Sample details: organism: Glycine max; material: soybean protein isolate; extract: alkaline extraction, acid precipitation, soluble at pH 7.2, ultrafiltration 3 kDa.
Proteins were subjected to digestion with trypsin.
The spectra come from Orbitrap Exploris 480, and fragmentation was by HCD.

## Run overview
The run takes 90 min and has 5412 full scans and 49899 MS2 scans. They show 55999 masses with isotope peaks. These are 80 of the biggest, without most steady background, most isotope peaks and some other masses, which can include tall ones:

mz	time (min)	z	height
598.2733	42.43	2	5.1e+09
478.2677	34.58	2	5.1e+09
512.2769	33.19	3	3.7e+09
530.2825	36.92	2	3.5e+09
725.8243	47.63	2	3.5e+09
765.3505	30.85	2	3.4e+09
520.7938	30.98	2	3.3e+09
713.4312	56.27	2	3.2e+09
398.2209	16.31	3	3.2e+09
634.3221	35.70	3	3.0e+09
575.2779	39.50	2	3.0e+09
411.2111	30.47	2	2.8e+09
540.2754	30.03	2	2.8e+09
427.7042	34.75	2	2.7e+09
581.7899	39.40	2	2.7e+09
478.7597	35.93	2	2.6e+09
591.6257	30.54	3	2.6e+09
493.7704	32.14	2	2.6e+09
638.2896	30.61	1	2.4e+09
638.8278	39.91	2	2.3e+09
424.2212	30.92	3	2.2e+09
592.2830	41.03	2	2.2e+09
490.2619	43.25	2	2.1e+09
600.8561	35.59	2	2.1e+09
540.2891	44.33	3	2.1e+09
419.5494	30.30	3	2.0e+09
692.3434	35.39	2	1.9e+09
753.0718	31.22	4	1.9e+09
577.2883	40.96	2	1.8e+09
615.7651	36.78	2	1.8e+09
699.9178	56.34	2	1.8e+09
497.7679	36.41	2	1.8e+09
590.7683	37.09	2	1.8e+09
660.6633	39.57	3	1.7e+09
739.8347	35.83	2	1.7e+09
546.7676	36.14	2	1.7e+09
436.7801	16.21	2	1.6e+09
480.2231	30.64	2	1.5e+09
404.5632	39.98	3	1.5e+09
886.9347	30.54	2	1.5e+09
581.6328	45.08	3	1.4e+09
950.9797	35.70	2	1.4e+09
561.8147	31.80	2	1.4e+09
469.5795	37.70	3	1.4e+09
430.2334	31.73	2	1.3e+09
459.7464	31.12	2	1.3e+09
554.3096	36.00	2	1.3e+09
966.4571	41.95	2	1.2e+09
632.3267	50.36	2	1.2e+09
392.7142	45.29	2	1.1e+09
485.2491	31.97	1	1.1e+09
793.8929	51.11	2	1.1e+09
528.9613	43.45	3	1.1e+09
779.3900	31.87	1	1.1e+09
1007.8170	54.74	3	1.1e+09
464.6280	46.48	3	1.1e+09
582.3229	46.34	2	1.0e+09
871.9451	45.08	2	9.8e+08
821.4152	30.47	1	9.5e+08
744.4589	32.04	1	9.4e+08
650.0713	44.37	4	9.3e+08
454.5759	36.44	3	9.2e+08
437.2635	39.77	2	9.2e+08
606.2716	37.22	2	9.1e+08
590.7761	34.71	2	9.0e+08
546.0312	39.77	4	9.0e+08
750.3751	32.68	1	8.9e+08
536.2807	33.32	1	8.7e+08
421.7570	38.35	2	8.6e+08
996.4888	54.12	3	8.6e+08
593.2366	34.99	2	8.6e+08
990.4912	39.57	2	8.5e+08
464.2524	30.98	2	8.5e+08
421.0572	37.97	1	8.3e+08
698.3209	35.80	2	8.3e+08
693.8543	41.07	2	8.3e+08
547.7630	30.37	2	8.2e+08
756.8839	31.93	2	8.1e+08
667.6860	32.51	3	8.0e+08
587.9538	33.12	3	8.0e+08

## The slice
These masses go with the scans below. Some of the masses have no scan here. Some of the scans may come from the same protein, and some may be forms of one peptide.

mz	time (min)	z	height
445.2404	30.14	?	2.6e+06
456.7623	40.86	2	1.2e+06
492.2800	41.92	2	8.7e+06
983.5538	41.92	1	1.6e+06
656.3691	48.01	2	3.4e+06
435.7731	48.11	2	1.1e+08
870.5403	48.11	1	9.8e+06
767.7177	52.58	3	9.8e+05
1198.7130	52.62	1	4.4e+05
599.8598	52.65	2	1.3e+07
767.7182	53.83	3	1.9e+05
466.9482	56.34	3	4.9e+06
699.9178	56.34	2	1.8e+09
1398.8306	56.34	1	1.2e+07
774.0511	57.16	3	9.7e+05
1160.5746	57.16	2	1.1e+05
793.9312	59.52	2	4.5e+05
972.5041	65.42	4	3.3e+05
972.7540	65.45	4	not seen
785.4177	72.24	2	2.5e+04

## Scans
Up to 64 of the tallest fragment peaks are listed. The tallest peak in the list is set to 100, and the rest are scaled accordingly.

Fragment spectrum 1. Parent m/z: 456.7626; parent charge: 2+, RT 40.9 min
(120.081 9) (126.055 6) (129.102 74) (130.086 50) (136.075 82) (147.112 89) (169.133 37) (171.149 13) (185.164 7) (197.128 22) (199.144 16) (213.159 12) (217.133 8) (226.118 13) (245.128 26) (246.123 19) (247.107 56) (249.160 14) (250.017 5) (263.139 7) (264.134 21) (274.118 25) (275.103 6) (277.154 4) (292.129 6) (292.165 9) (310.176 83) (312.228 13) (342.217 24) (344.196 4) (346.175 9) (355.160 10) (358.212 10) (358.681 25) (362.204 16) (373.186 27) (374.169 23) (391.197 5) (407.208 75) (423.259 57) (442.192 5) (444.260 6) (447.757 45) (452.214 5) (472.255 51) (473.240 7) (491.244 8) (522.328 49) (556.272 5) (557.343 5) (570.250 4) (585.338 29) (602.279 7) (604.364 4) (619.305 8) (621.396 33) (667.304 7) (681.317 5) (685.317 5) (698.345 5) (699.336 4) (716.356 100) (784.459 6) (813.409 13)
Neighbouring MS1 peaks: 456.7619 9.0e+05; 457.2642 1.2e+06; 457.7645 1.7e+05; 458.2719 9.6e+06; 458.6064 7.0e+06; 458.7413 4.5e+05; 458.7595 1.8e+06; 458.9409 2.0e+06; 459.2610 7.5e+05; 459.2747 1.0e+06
Possible identities:
1) QYVVLYK 99%
Fragment matches:
y1-H2O 129.10
y1-NH3 130.09
Y immonium 136.08
y1 147.11
int. VV-CO 171.15
int. VL-CO 185.16
int. VV 199.14
int. VL 213.16
int. LY-CO 249.16
int. YV 263.14
a2 264.13
b2-H2O 274.12
b2-NH3 275.10
int. LY 277.15
b2 292.13
y2-H2O 292.17
y2 310.18
int. VVL 312.23
int. YVV 362.20
b3-H2O 373.19
b3-NH3 374.17
b3 391.20
y3 423.26
precursor-H2O++ 447.76
b4-H2O 472.26
b4-NH3 473.24
y4 522.33
b5-H2O 585.34
y5-NH3 604.36
y5 621.40
y6 784.46

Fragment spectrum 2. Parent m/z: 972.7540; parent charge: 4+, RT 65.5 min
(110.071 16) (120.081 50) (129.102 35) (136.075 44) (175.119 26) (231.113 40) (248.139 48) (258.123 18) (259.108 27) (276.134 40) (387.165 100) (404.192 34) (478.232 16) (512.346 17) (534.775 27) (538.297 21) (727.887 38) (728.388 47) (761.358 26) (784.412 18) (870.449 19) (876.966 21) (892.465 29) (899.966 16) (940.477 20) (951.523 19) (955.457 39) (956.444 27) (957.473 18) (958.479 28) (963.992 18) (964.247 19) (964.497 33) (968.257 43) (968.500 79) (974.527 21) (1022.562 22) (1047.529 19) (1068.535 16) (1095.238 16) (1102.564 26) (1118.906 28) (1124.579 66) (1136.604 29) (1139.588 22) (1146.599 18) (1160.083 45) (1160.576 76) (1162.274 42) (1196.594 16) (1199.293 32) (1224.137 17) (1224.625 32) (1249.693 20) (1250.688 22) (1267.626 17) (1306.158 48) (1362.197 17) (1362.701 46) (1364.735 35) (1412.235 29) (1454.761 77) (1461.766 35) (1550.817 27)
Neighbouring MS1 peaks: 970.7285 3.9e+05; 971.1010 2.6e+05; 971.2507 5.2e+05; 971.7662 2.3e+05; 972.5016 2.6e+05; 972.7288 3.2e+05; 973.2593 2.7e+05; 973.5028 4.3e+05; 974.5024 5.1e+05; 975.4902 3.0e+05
Possible identities:
1) QFQLSAQYVVLYKN[Deamidated]GIYSPHWN[Deamidated]LNANSVIYVTR 45%
2) QFQLSAQYVVLYKN[Deamidated]GIYSPHWNLNANSVIYVTR via the M+1 peak 30%
3) other 25%
Fragment matches (best match):
H immonium 110.07
F immonium 120.08
Y immonium 136.08
y1 175.12
a2 248.14
b2-H2O 258.12
b2-NH3 259.11
b2 276.13
b3-NH3 387.17
b3 404.19
y4 538.30
y8 951.52
precursor-H2O++++ 968.26
precursor-NH3++++ 968.50
y9 1022.56
b9-H2O 1047.53
y29+++ 1124.58
y10 1136.60
b10-H2O 1146.60
y20++ 1160.58
y30+++ 1162.27
y21++ 1224.63
y11 1249.69
y11 M+1 1250.69
y22++ 1306.16
y23++ 1362.70
y12 1364.74
y24++ 1412.24
y25++ 1461.77
y13 1550.82

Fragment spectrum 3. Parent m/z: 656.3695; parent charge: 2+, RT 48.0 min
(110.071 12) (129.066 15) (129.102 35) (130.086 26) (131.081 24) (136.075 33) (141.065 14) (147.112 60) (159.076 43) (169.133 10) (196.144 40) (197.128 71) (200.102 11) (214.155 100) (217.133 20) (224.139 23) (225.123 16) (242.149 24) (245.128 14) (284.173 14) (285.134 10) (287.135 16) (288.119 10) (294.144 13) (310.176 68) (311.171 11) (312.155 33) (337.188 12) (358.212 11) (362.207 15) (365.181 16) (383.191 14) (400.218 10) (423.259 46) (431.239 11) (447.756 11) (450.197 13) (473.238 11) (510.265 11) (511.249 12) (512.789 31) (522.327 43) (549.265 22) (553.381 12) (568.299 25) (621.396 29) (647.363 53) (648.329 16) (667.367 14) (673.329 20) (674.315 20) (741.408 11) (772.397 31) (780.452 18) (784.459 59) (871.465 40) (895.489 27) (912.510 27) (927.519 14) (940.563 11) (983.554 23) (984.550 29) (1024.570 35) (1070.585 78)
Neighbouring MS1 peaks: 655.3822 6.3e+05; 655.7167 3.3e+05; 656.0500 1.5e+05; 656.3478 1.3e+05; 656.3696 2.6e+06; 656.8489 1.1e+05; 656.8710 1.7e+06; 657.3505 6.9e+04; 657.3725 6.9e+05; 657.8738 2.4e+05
Relative to scan 1, the neutral mass is about 399.21 Da heavier. The peaks in common include scan 1's y1, y2, y3, y4, y5 and y6.
Possible identities:
1) QLSAQYVVLYK 99%
Fragment matches:
y1-H2O 129.10
y1-NH3 130.09
int. SA-CO 131.08
Y immonium 136.08
int. SA-H2O 141.07
y1 147.11
int. SA 159.08
int. AQ 200.10
a2 214.16
b2-H2O 224.14
b2-NH3 225.12
b2 242.15
int. SAQ 287.14
y2 310.18
b3-H2O 311.17
b3-NH3 312.16
int. YVV 362.21
b4-NH3 383.19
b4 400.22
y3 423.26
int. SAQY 450.20
b5-H2O 510.27
b5-NH3 511.25
y4 522.33
y5 621.40
precursor-H2O++ 647.36
b6-H2O 673.33
b6-NH3 674.32
b7-H2O 772.40
y6 784.46
b8-H2O 871.47
y7-NH3 895.49
y7 912.51
y8 983.55
b9-H2O 984.55
y9 1070.59

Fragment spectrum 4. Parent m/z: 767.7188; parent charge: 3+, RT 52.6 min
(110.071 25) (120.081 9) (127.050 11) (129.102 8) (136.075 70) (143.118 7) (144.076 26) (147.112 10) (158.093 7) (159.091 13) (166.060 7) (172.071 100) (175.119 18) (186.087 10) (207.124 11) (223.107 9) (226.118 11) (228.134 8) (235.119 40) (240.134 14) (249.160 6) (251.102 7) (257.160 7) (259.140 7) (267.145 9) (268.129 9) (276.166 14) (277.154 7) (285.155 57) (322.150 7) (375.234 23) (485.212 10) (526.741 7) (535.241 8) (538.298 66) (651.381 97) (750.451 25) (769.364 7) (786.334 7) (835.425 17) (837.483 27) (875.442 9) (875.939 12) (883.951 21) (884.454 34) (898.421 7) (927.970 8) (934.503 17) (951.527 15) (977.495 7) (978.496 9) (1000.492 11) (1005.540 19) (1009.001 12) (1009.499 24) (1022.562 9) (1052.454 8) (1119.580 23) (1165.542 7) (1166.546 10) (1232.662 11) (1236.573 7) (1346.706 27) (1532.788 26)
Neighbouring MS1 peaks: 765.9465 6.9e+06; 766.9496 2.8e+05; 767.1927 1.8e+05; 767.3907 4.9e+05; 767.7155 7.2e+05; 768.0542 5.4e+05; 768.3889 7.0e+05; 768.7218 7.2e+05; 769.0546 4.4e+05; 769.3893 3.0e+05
Possible identities:
1) NGIYSPHWNLN[Ammonia-loss]ANSVIYVTR 50%
2) NGIYSPHWN[Ammonia-loss]LNANSVIYVTR 20%
3) other 30%
Fragment matches (best match):
H immonium 110.07
Y immonium 136.08
a2 144.08
y1-NH3 158.09
W immonium 159.09
b2 172.07
y1 175.12
int. AN 186.09
int. PH-CO 207.12
int. YS-CO 223.11
int. NL 228.13
int. PH 235.12
int. IY-CO 249.16
int. YS 251.10
a3 257.16
y2-NH3 259.14
b3-H2O 267.15
b3-NH3 268.13
y2 276.17
int. IY 277.15
b3 285.16
int. SPH 322.15
y3 375.23
int. YSPH 485.21
int. PHWN 535.24
y4 538.30
y5 651.38
y6 750.45
b7 769.36
y14++ 835.43
y7 837.48
y15-NH3++ 875.44
y15-NH3++ M+1 875.94
y15++ 883.95
y15++ M+1 884.45
y8-NH3 934.50
y8 951.53
y17-NH3++ 1000.49
y9-NH3 1005.54
y17++ 1009.00
y17++ M+1 1009.50
y9 1022.56
b9-NH3 1052.45
y10 1119.58
b10-NH3 1165.54
b10-NH3 M+1 1166.55
y11 1232.66
y12 1346.71
y13 1532.79

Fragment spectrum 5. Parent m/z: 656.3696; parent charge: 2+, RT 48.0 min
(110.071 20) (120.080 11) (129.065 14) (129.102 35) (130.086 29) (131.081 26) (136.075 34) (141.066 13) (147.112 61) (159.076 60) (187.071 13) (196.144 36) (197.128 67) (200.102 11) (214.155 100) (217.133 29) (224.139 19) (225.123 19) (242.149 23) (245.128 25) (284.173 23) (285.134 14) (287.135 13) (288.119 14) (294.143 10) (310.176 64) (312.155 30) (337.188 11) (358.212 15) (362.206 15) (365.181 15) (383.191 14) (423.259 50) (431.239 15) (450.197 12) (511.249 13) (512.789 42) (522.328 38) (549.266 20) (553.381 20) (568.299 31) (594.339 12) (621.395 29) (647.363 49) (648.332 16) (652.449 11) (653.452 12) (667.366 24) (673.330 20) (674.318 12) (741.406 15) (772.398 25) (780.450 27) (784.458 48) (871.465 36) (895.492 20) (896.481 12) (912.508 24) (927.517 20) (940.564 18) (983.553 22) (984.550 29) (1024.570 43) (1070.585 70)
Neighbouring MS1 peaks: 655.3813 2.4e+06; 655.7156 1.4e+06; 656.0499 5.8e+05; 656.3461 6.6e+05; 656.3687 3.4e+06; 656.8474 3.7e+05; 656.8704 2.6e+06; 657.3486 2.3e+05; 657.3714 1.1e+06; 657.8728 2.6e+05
Same precursor as scan 3 and at about the same time. Shared peaks include scan 3's y1, y2, y3, y4, y5, y6, y8 and y9.
Possible identities:
1) QLSAQYVVLYK 99%
Fragment matches:
y1-H2O 129.10
y1-NH3 130.09
int. SA-CO 131.08
Y immonium 136.08
int. SA-H2O 141.07
y1 147.11
int. SA 159.08
int. AQ 200.10
a2 214.16
b2-H2O 224.14
b2-NH3 225.12
b2 242.15
int. SAQ 287.14
y2 310.18
b3-NH3 312.16
int. YVV 362.21
b4-NH3 383.19
y3 423.26
int. SAQY 450.20
b5-NH3 511.25
y4 522.33
y5 621.40
precursor-H2O++ 647.36
b6-H2O 673.33
b6-NH3 674.32
b7-H2O 772.40
y6 784.46
b8-H2O 871.47
y7-NH3 895.49
y8 983.55
b9-H2O 984.55
y9 1070.59

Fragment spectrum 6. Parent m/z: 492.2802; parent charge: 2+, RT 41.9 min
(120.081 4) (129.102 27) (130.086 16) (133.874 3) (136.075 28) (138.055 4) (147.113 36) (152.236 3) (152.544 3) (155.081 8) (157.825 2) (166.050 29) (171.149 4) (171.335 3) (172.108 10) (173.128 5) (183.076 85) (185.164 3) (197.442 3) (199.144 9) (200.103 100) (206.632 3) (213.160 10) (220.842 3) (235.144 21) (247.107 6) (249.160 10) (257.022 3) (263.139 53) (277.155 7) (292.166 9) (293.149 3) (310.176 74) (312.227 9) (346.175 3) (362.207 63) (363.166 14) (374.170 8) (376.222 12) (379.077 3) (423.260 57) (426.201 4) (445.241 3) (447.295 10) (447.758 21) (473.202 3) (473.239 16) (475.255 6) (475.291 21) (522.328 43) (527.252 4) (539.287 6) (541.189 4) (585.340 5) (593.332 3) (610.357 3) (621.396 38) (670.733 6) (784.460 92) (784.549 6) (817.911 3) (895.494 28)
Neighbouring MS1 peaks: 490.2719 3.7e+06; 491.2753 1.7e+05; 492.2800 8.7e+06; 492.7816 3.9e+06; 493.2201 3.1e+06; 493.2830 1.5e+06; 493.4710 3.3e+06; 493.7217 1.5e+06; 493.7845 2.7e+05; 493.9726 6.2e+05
Relative to scan 1, the neutral mass is about 71.04 Da heavier. Recurring here: scan 1's y1, y2, y3, y4, y5 and y6. Shifted by that mass: scan 1's b2 to 363.17 (b3 here).
Possible identities:
1) AQYVVLYK 99%
Fragment matches:
y1-H2O 129.10
y1-NH3 130.09
Y immonium 136.08
y1 147.11
int. VV-CO 171.15
a2 172.11
b2-NH3 183.08
int. VL-CO 185.16
int. VV 199.14
b2 200.10
int. VL 213.16
int. YV-CO 235.14
int. LY-CO 249.16
int. YV 263.14
int. LY 277.16
y2-H2O 292.17
y2-NH3 293.15
y2 310.18
int. VVL 312.23
int. YVV 362.21
b3 363.17
int. VLY 376.22
y3 423.26
int. YVVL 475.29
y4 522.33
y5 621.40
y6 784.46
y7-NH3 895.49

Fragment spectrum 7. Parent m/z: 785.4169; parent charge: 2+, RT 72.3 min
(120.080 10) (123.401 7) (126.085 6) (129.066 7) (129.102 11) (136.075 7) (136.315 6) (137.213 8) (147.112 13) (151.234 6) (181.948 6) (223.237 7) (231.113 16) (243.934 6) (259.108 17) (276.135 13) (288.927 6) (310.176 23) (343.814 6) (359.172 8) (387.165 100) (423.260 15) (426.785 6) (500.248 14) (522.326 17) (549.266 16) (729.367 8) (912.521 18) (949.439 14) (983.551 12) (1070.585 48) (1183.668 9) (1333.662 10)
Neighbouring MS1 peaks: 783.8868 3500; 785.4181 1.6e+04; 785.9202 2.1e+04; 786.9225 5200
Compared with scan 5, the neutral mass is about 258.09 Da heavier. The peaks in common include scan 5's y1, y2, y3, y4, y8 and y9. Shifted by that mass: scan 5's b2 to 500.25 (b4 here).
Possible identities:
1) [Gln->pyro-Glu]-QFQLSAQYVVLYK 99%
Fragment matches:
F immonium 120.08
y1-H2O 129.10
Y immonium 136.08
y1 147.11
a2 231.11
b2 259.11
int. FQ 276.14
y2 310.18
a3 359.17
b3 387.17
y3 423.26
b4 500.25
y4 522.33
y7 912.52
b8 949.44
y8 983.55
y9 1070.59
y10 1183.67

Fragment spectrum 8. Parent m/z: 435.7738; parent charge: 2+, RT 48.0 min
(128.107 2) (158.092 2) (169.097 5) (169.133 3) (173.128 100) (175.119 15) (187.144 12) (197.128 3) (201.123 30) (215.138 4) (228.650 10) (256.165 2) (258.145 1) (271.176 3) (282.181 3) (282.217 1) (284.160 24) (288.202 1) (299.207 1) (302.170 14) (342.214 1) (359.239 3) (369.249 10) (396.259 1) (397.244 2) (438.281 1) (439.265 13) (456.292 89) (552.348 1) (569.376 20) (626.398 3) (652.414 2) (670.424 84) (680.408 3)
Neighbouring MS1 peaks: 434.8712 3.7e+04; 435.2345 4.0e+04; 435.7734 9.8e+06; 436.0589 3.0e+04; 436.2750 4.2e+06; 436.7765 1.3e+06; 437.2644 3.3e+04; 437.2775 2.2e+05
Possible identities:
1) SLTLPALR 99%
Fragment matches:
y1-NH3 158.09
int. PA 169.10
a2 173.13
y1 175.12
int. LT-CO 187.14
int. LT-H2O 197.13
b2 201.12
int. LT 215.14
y4++ 228.65
y2-NH3 271.18
int. LPA 282.18
b3-H2O 284.16
y2 288.20
b3 302.17
y3-NH3 342.21
y3 359.24
b4-H2O 397.24
y4-H2O 438.28
y4-NH3 439.27
y4 456.29
y5-NH3 552.35
y5 569.38
y6-H2O 652.41
y6 670.42

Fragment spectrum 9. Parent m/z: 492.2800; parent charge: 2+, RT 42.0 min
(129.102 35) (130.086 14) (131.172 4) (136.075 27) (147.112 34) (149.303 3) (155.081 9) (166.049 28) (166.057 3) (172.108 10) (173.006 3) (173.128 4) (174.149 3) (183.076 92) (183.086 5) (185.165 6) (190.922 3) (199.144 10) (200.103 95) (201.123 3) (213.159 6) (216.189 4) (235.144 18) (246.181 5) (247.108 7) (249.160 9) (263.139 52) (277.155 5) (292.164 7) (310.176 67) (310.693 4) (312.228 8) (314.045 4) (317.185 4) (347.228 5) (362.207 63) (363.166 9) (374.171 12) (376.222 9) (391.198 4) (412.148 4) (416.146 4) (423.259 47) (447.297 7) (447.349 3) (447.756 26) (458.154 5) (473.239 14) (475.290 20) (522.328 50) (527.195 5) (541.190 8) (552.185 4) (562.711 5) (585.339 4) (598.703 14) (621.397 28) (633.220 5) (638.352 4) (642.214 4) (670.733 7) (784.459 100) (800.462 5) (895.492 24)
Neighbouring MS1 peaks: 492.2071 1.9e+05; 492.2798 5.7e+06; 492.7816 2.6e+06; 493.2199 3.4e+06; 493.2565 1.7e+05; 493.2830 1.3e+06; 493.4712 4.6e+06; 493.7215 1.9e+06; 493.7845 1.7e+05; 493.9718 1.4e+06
The same precursor as scan 6 and at about the same time. Shared peaks include that scan's b2, b3, y1, y2, y3, y4, y5 and y6.
Possible identities:
1) AQYVVLYK 99%
Fragment matches:
y1-H2O 129.10
y1-NH3 130.09
Y immonium 136.08
y1 147.11
a2 172.11
b2-NH3 183.08
int. VL-CO 185.17
int. VV 199.14
b2 200.10
int. VL 213.16
int. YV-CO 235.14
int. LY-CO 249.16
int. YV 263.14
int. LY 277.16
y2-H2O 292.16
y2 310.18
int. VVL 312.23
int. YVV 362.21
b3 363.17
int. VLY 376.22
int. QYV 391.20
y3 423.26
int. YVVL 475.29
y4 522.33
y5 621.40
y6 784.46
y7-NH3 895.49

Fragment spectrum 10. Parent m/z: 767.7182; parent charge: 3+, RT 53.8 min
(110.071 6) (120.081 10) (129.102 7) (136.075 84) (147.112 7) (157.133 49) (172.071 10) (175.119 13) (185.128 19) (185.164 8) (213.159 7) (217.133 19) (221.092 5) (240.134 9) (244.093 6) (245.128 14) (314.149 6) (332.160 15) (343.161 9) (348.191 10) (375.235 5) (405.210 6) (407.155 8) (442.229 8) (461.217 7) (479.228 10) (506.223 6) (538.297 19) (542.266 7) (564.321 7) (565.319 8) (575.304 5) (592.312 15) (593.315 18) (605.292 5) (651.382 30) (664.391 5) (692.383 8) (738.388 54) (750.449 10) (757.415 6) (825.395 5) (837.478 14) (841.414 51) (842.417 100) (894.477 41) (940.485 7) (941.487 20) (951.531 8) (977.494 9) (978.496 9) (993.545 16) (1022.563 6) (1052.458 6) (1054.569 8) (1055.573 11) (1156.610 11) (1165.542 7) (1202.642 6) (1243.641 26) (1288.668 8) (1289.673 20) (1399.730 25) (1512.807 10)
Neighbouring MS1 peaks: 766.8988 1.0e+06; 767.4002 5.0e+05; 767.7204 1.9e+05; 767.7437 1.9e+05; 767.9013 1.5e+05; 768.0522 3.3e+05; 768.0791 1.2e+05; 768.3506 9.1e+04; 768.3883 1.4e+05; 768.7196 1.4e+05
Possible identities:
1) NGIYSPHWN[Ammonia-loss]LNANSVIYVTR 50%
2) NGIYSPHWNLN[Ammonia-loss]ANSVIYVTR 10%
3) N[Ammonia-loss]GIYSPHWNLNANSVIYVTR 5%
4) other 35%
Fragment matches (best match):
H immonium 110.07
Y immonium 136.08
b2 172.07
y1 175.12
y3 375.24
y4 538.30
y5 651.38
y6 750.45
y7 837.48
y8 951.53
y9 1022.56
b9 1052.46
b10 1165.54

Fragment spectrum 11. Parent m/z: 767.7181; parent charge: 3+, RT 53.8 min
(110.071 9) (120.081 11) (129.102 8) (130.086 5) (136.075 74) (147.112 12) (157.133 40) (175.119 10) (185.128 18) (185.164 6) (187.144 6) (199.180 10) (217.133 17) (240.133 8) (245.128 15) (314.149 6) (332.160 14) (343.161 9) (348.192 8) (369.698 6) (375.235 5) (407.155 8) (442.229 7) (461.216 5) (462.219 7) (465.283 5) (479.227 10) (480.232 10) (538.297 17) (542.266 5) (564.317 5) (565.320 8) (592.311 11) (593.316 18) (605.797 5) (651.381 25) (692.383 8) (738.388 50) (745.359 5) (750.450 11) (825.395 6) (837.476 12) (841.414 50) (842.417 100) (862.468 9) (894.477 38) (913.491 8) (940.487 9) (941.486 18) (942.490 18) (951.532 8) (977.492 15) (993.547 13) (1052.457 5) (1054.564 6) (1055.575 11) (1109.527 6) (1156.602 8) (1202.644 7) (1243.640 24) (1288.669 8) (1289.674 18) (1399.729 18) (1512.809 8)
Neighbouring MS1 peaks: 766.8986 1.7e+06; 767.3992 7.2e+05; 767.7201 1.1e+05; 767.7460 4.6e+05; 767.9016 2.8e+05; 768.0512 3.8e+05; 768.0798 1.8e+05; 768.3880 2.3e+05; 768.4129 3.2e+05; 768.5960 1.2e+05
Possible identities:
1) NGIYSPHWN[Ammonia-loss]LNANSVIYVTR 15%
2) N[Ammonia-loss]GIYSPHWNLNANSVIYVTR 15%
3) NGIYSPHWNLN[Ammonia-loss]ANSVIYVTR 5%
4) other 65%
Fragment matches (best match):
H immonium 110.07
Y immonium 136.08
y1 175.12
y3 375.24
y4 538.30
y5 651.38
y6 750.45
y7 837.48
y8 951.53
b9 1052.46

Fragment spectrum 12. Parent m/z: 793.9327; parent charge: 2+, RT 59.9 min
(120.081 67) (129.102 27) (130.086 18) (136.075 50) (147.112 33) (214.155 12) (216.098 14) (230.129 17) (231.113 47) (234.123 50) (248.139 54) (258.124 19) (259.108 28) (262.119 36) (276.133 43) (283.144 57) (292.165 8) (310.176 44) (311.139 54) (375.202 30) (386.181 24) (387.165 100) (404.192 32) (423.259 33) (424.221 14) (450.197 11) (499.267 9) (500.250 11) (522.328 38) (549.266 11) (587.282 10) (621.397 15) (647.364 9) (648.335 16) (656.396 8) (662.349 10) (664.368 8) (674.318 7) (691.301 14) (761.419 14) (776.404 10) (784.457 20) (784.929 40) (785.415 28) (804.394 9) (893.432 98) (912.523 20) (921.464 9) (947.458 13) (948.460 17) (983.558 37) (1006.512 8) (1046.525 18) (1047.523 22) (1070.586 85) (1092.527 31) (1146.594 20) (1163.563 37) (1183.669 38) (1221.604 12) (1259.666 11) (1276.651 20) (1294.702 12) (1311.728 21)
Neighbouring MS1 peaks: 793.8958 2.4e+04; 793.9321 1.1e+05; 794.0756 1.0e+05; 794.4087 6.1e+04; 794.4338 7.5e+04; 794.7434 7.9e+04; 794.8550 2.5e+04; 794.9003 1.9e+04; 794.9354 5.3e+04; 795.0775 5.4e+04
Compared with scan 7, this peptide measures about 17.03 Da heavier. Shared peaks include scan 7's y1, y2, y3, y4, y7, y8, y9 and y10. Shifted by that mass: scan 7's b2 to 276.13, b3 to 404.19.
Possible identities:
1) QFQLSAQYVVLYK 99%
Fragment matches:
F immonium 120.08
y1-H2O 129.10
y1-NH3 130.09
Y immonium 136.08
y1 147.11
a2 248.14
b2-H2O 258.12
b2-NH3 259.11
b2 276.13
y2-H2O 292.17
y2 310.18
b3-H2O 386.18
b3-NH3 387.17
b3 404.19
y3 423.26
int. SAQY 450.20
b4-H2O 499.27
b4-NH3 500.25
y4 522.33
b5-NH3 587.28
y5 621.40
y11-H2O++ 647.36
y6 784.46
precursor-H2O++ 784.93
precursor-NH3++ 785.42
y7 912.52
b8-H2O 948.46
y8 983.56
b9-H2O 1047.52
y9 1070.59
b10-H2O 1146.59
y10 1183.67
b11-H2O 1259.67
y11-NH3 1294.70
y11 1311.73

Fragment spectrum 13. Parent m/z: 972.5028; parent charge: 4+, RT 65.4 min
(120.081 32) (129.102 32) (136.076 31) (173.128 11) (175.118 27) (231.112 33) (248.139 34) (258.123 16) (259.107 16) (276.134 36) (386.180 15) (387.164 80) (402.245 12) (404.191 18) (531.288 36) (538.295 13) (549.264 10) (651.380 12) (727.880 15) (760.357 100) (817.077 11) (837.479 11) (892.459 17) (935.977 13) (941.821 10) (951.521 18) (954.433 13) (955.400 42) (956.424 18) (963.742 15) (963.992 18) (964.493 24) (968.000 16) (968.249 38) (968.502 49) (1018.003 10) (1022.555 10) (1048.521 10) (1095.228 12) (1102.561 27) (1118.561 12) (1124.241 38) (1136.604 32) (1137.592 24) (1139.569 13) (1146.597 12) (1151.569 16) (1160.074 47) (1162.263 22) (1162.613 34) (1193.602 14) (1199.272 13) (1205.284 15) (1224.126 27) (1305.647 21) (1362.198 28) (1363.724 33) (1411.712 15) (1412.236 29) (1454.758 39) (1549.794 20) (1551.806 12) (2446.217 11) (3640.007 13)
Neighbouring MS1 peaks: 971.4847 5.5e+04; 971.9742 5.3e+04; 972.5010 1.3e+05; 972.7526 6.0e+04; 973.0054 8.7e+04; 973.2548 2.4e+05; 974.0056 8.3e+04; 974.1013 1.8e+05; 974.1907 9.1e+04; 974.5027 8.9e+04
Possible identities:
1) QFQLSAQYVVLYKN[Deamidated]GIYSPHWNLNANSVIYVTR 95%
Fragment matches:
F immonium 120.08
Y immonium 136.08
y1 175.12
a2 248.14
b2-H2O 258.12
b2-NH3 259.11
b2 276.13
b3-H2O 386.18
b3-NH3 387.16
b3 404.19
y4 538.30
y5 651.38
y7 837.48
y15++ 892.46
y16++ 935.98
y8 951.52
precursor-H2O++++ 968.00
precursor-NH3++++ 968.25
precursor-NH3++++ M+1 968.50
y9 1022.56
y28+++ 1095.23
y19++ 1102.56
y29+++ 1124.24
y10 1136.60
b10-H2O 1146.60
y20-NH3++ 1151.57
y20++ 1160.07
y21++ 1224.13
y22++ 1305.65
y23++ 1362.20
y12 1363.72
y13 1549.79
b13-NH3 1551.81

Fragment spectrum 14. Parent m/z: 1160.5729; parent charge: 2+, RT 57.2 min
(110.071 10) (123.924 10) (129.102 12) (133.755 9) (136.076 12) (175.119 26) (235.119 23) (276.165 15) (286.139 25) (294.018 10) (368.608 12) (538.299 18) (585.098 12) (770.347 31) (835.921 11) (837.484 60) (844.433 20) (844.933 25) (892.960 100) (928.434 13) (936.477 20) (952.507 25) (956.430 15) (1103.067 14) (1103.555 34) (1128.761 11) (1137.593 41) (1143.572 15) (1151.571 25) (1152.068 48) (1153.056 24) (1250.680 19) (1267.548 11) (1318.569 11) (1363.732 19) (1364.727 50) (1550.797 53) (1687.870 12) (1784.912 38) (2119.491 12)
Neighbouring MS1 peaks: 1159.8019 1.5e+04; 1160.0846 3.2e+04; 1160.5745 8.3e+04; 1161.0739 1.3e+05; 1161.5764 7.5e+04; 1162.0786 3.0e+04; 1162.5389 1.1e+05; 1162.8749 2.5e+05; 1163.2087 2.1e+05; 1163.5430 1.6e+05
Relative to scan 13, this peptide measures about 1566.85 Da lighter. Recurring here: scan 13's y1, y4 and y7.
Possible identities:
1) N[Deamidated]GIYSPHWNLNAN[Deamidated]SVIYVTR 95%
Fragment matches:
H immonium 110.07
Y immonium 136.08
y1 175.12
int. PH 235.12
y2 276.17
b3 286.14
y4 538.30
b7 770.35
y14-NH3++ 835.92
y7 837.48
y14++ 844.43
y14++ M+1 844.93
y15++ 892.96
a8 928.43
y16++ 936.48
y8 952.51
b8 956.43
y19++ 1103.07
y10 1137.59
precursor-H2O++ 1151.57
precursor-NH3++ 1152.07
y11 1250.68
y12 1364.73
y13 1550.80
y14 1687.87
y15 1784.91

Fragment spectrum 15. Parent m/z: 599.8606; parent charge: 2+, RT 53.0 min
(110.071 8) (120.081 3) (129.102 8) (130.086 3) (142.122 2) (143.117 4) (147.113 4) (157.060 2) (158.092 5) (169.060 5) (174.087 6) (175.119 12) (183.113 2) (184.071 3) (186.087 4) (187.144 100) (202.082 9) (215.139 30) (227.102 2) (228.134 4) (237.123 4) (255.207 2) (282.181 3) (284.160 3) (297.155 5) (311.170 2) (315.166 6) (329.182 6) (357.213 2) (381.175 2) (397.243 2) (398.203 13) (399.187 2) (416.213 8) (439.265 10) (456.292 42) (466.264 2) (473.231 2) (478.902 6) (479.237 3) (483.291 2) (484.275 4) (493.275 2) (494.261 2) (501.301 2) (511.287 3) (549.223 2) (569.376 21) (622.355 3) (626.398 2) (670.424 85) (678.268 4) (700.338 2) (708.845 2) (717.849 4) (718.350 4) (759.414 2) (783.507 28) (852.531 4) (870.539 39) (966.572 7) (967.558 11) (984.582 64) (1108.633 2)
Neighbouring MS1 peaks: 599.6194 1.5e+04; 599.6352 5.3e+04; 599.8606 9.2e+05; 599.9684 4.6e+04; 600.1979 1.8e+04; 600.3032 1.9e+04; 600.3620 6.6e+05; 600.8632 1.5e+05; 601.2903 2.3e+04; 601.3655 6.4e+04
Against scan 8, the neutral mass is about 328.17 Da heavier. Recurring here: scan 8's y1, y4, y5 and y6.
Possible identities:
1) TLNSLTLPALR 99%
Fragment matches:
y1-NH3 158.09
int. NS-CO 174.09
y1 175.12
int. NS-H2O 184.07
a2 187.14
int. NS 202.08
b2 215.14
int. LN 228.13
int. LPA 282.18
int. LNS-H2O 297.16
b3-H2O 311.17
int. LNS 315.17
b3 329.18
b4-H2O 398.20
b4-NH3 399.19
b4 416.21
y4-NH3 439.27
y4 456.29
b5-H2O 511.29
y5 569.38
y6 670.42
y7 783.51
y8-H2O 852.53
y8 870.54
y9-H2O 966.57
y9-NH3 967.56
y9 984.58

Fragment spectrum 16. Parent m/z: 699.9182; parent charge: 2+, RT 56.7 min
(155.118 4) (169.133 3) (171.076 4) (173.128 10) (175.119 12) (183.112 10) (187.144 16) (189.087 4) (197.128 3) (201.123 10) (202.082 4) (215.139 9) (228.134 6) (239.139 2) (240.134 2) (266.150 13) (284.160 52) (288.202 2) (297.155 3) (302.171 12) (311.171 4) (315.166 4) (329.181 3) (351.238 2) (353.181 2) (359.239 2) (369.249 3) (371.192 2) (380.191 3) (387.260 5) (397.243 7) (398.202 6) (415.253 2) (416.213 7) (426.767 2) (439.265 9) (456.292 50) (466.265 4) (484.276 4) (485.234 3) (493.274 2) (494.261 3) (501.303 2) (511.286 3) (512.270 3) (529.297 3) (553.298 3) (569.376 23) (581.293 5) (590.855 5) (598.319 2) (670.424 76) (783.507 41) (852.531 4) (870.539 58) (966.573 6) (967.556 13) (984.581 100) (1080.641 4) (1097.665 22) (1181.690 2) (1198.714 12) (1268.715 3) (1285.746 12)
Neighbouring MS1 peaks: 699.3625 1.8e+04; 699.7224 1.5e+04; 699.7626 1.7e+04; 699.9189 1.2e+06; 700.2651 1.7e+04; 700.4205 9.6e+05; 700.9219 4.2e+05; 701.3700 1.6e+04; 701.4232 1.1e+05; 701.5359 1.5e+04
Against scan 15, this peptide measures about 200.12 Da heavier. The peaks in common include scan 15's y1, y4, y5, y6, y7, y8 and y9. Moved by the same mass: scan 15's b2 to 415.25 (b4 here), b3 to 529.30 (b5 here).
Possible identities:
1) ISTLNSLTLPALR 99%
Fragment matches:
int. ST-H2O 171.08
a2 173.13
y1 175.12
b2-H2O 183.11
int. TL-CO 187.14
int. ST 189.09
int. TL-H2O 197.13
b2 201.12
int. NS 202.08
int. TL 215.14
int. LN 228.13
b3-H2O 284.16
y2 288.20
int. LNS-H2O 297.16
b3 302.17
int. TLN-H2O 311.17
int. LNS 315.17
int. TLN 329.18
y3 359.24
a4 387.26
b4-H2O 397.24
b4 415.25
int. STLN 416.21
y8-H2O++ 426.77
y4-NH3 439.27
y4 456.29
a5 501.30
b5-H2O 511.29
b5-NH3 512.27
b5 529.30
y5 569.38
y11-H2O++ 590.86
b6-H2O 598.32
y6 670.42
y7 783.51
y8-H2O 852.53
y8 870.54
y9-H2O 966.57
y9-NH3 967.56
y9 984.58
y10-NH3 1080.64
y10 1097.67
y11-NH3 1181.69
y11 1198.71
y12-NH3 1268.72
y12 1285.75

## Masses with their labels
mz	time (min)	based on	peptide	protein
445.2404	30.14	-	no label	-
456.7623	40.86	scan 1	QYVVLYK	GY4
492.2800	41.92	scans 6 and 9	AQYVVLYK	GY4
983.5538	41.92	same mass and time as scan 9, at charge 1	AQYVVLYK	GY4
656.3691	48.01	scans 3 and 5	QLSAQYVVLYK	GY4
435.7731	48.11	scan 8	SLTLPALR	GY4 (or a close relative)
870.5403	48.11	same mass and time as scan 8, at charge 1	SLTLPALR	GY4 (or a close relative)
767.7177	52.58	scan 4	NGIYSPHWNLN[Ammonia-loss]ANSVIYVTR (only a guess)	GY4, if the peptide is right
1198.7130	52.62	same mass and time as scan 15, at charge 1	TLNSLTLPALR	GY4 (or a close relative)
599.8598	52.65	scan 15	TLNSLTLPALR	GY4 (or a close relative)
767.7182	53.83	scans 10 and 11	NGIYSPHWN[Ammonia-loss]LNANSVIYVTR (uncertain)	GY4, if the peptide is right
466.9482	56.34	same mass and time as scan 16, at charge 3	ISTLNSLTLPALR	GY4 (or a close relative)
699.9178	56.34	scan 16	ISTLNSLTLPALR	GY4 (or a close relative)
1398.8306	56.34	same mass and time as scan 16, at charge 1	ISTLNSLTLPALR	GY4 (or a close relative)
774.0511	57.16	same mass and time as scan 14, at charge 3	N[Deamidated]GIYSPHWNLNAN[Deamidated]SVIYVTR	GY4
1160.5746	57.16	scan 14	N[Deamidated]GIYSPHWNLNAN[Deamidated]SVIYVTR	GY4
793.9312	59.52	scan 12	QFQLSAQYVVLYK	GY4
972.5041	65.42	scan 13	QFQLSAQYVVLYKN[Deamidated]GIYSPHWNLNANSVIYVTR	GY4
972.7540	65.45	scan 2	QFQLSAQYVVLYKN[Deamidated]GIYSPHWN[Deamidated]LNANSVIYVTR (only a guess)	GY4, if the peptide is right
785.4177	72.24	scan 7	[Gln->pyro-Glu]-QFQLSAQYVVLYK	GY4

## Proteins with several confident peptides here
- Scans 1, 3, 5, 6, 7, 8, 9, 12, 13, 14, 15 and 16: 9 peptides of Glycinin G4 (GY4, P02858). These scans cover residues 409-454 of its 563 residues. 3 of the peptides could also come from a close relative. Scans 2, 4, 10 and 11 may belong here too.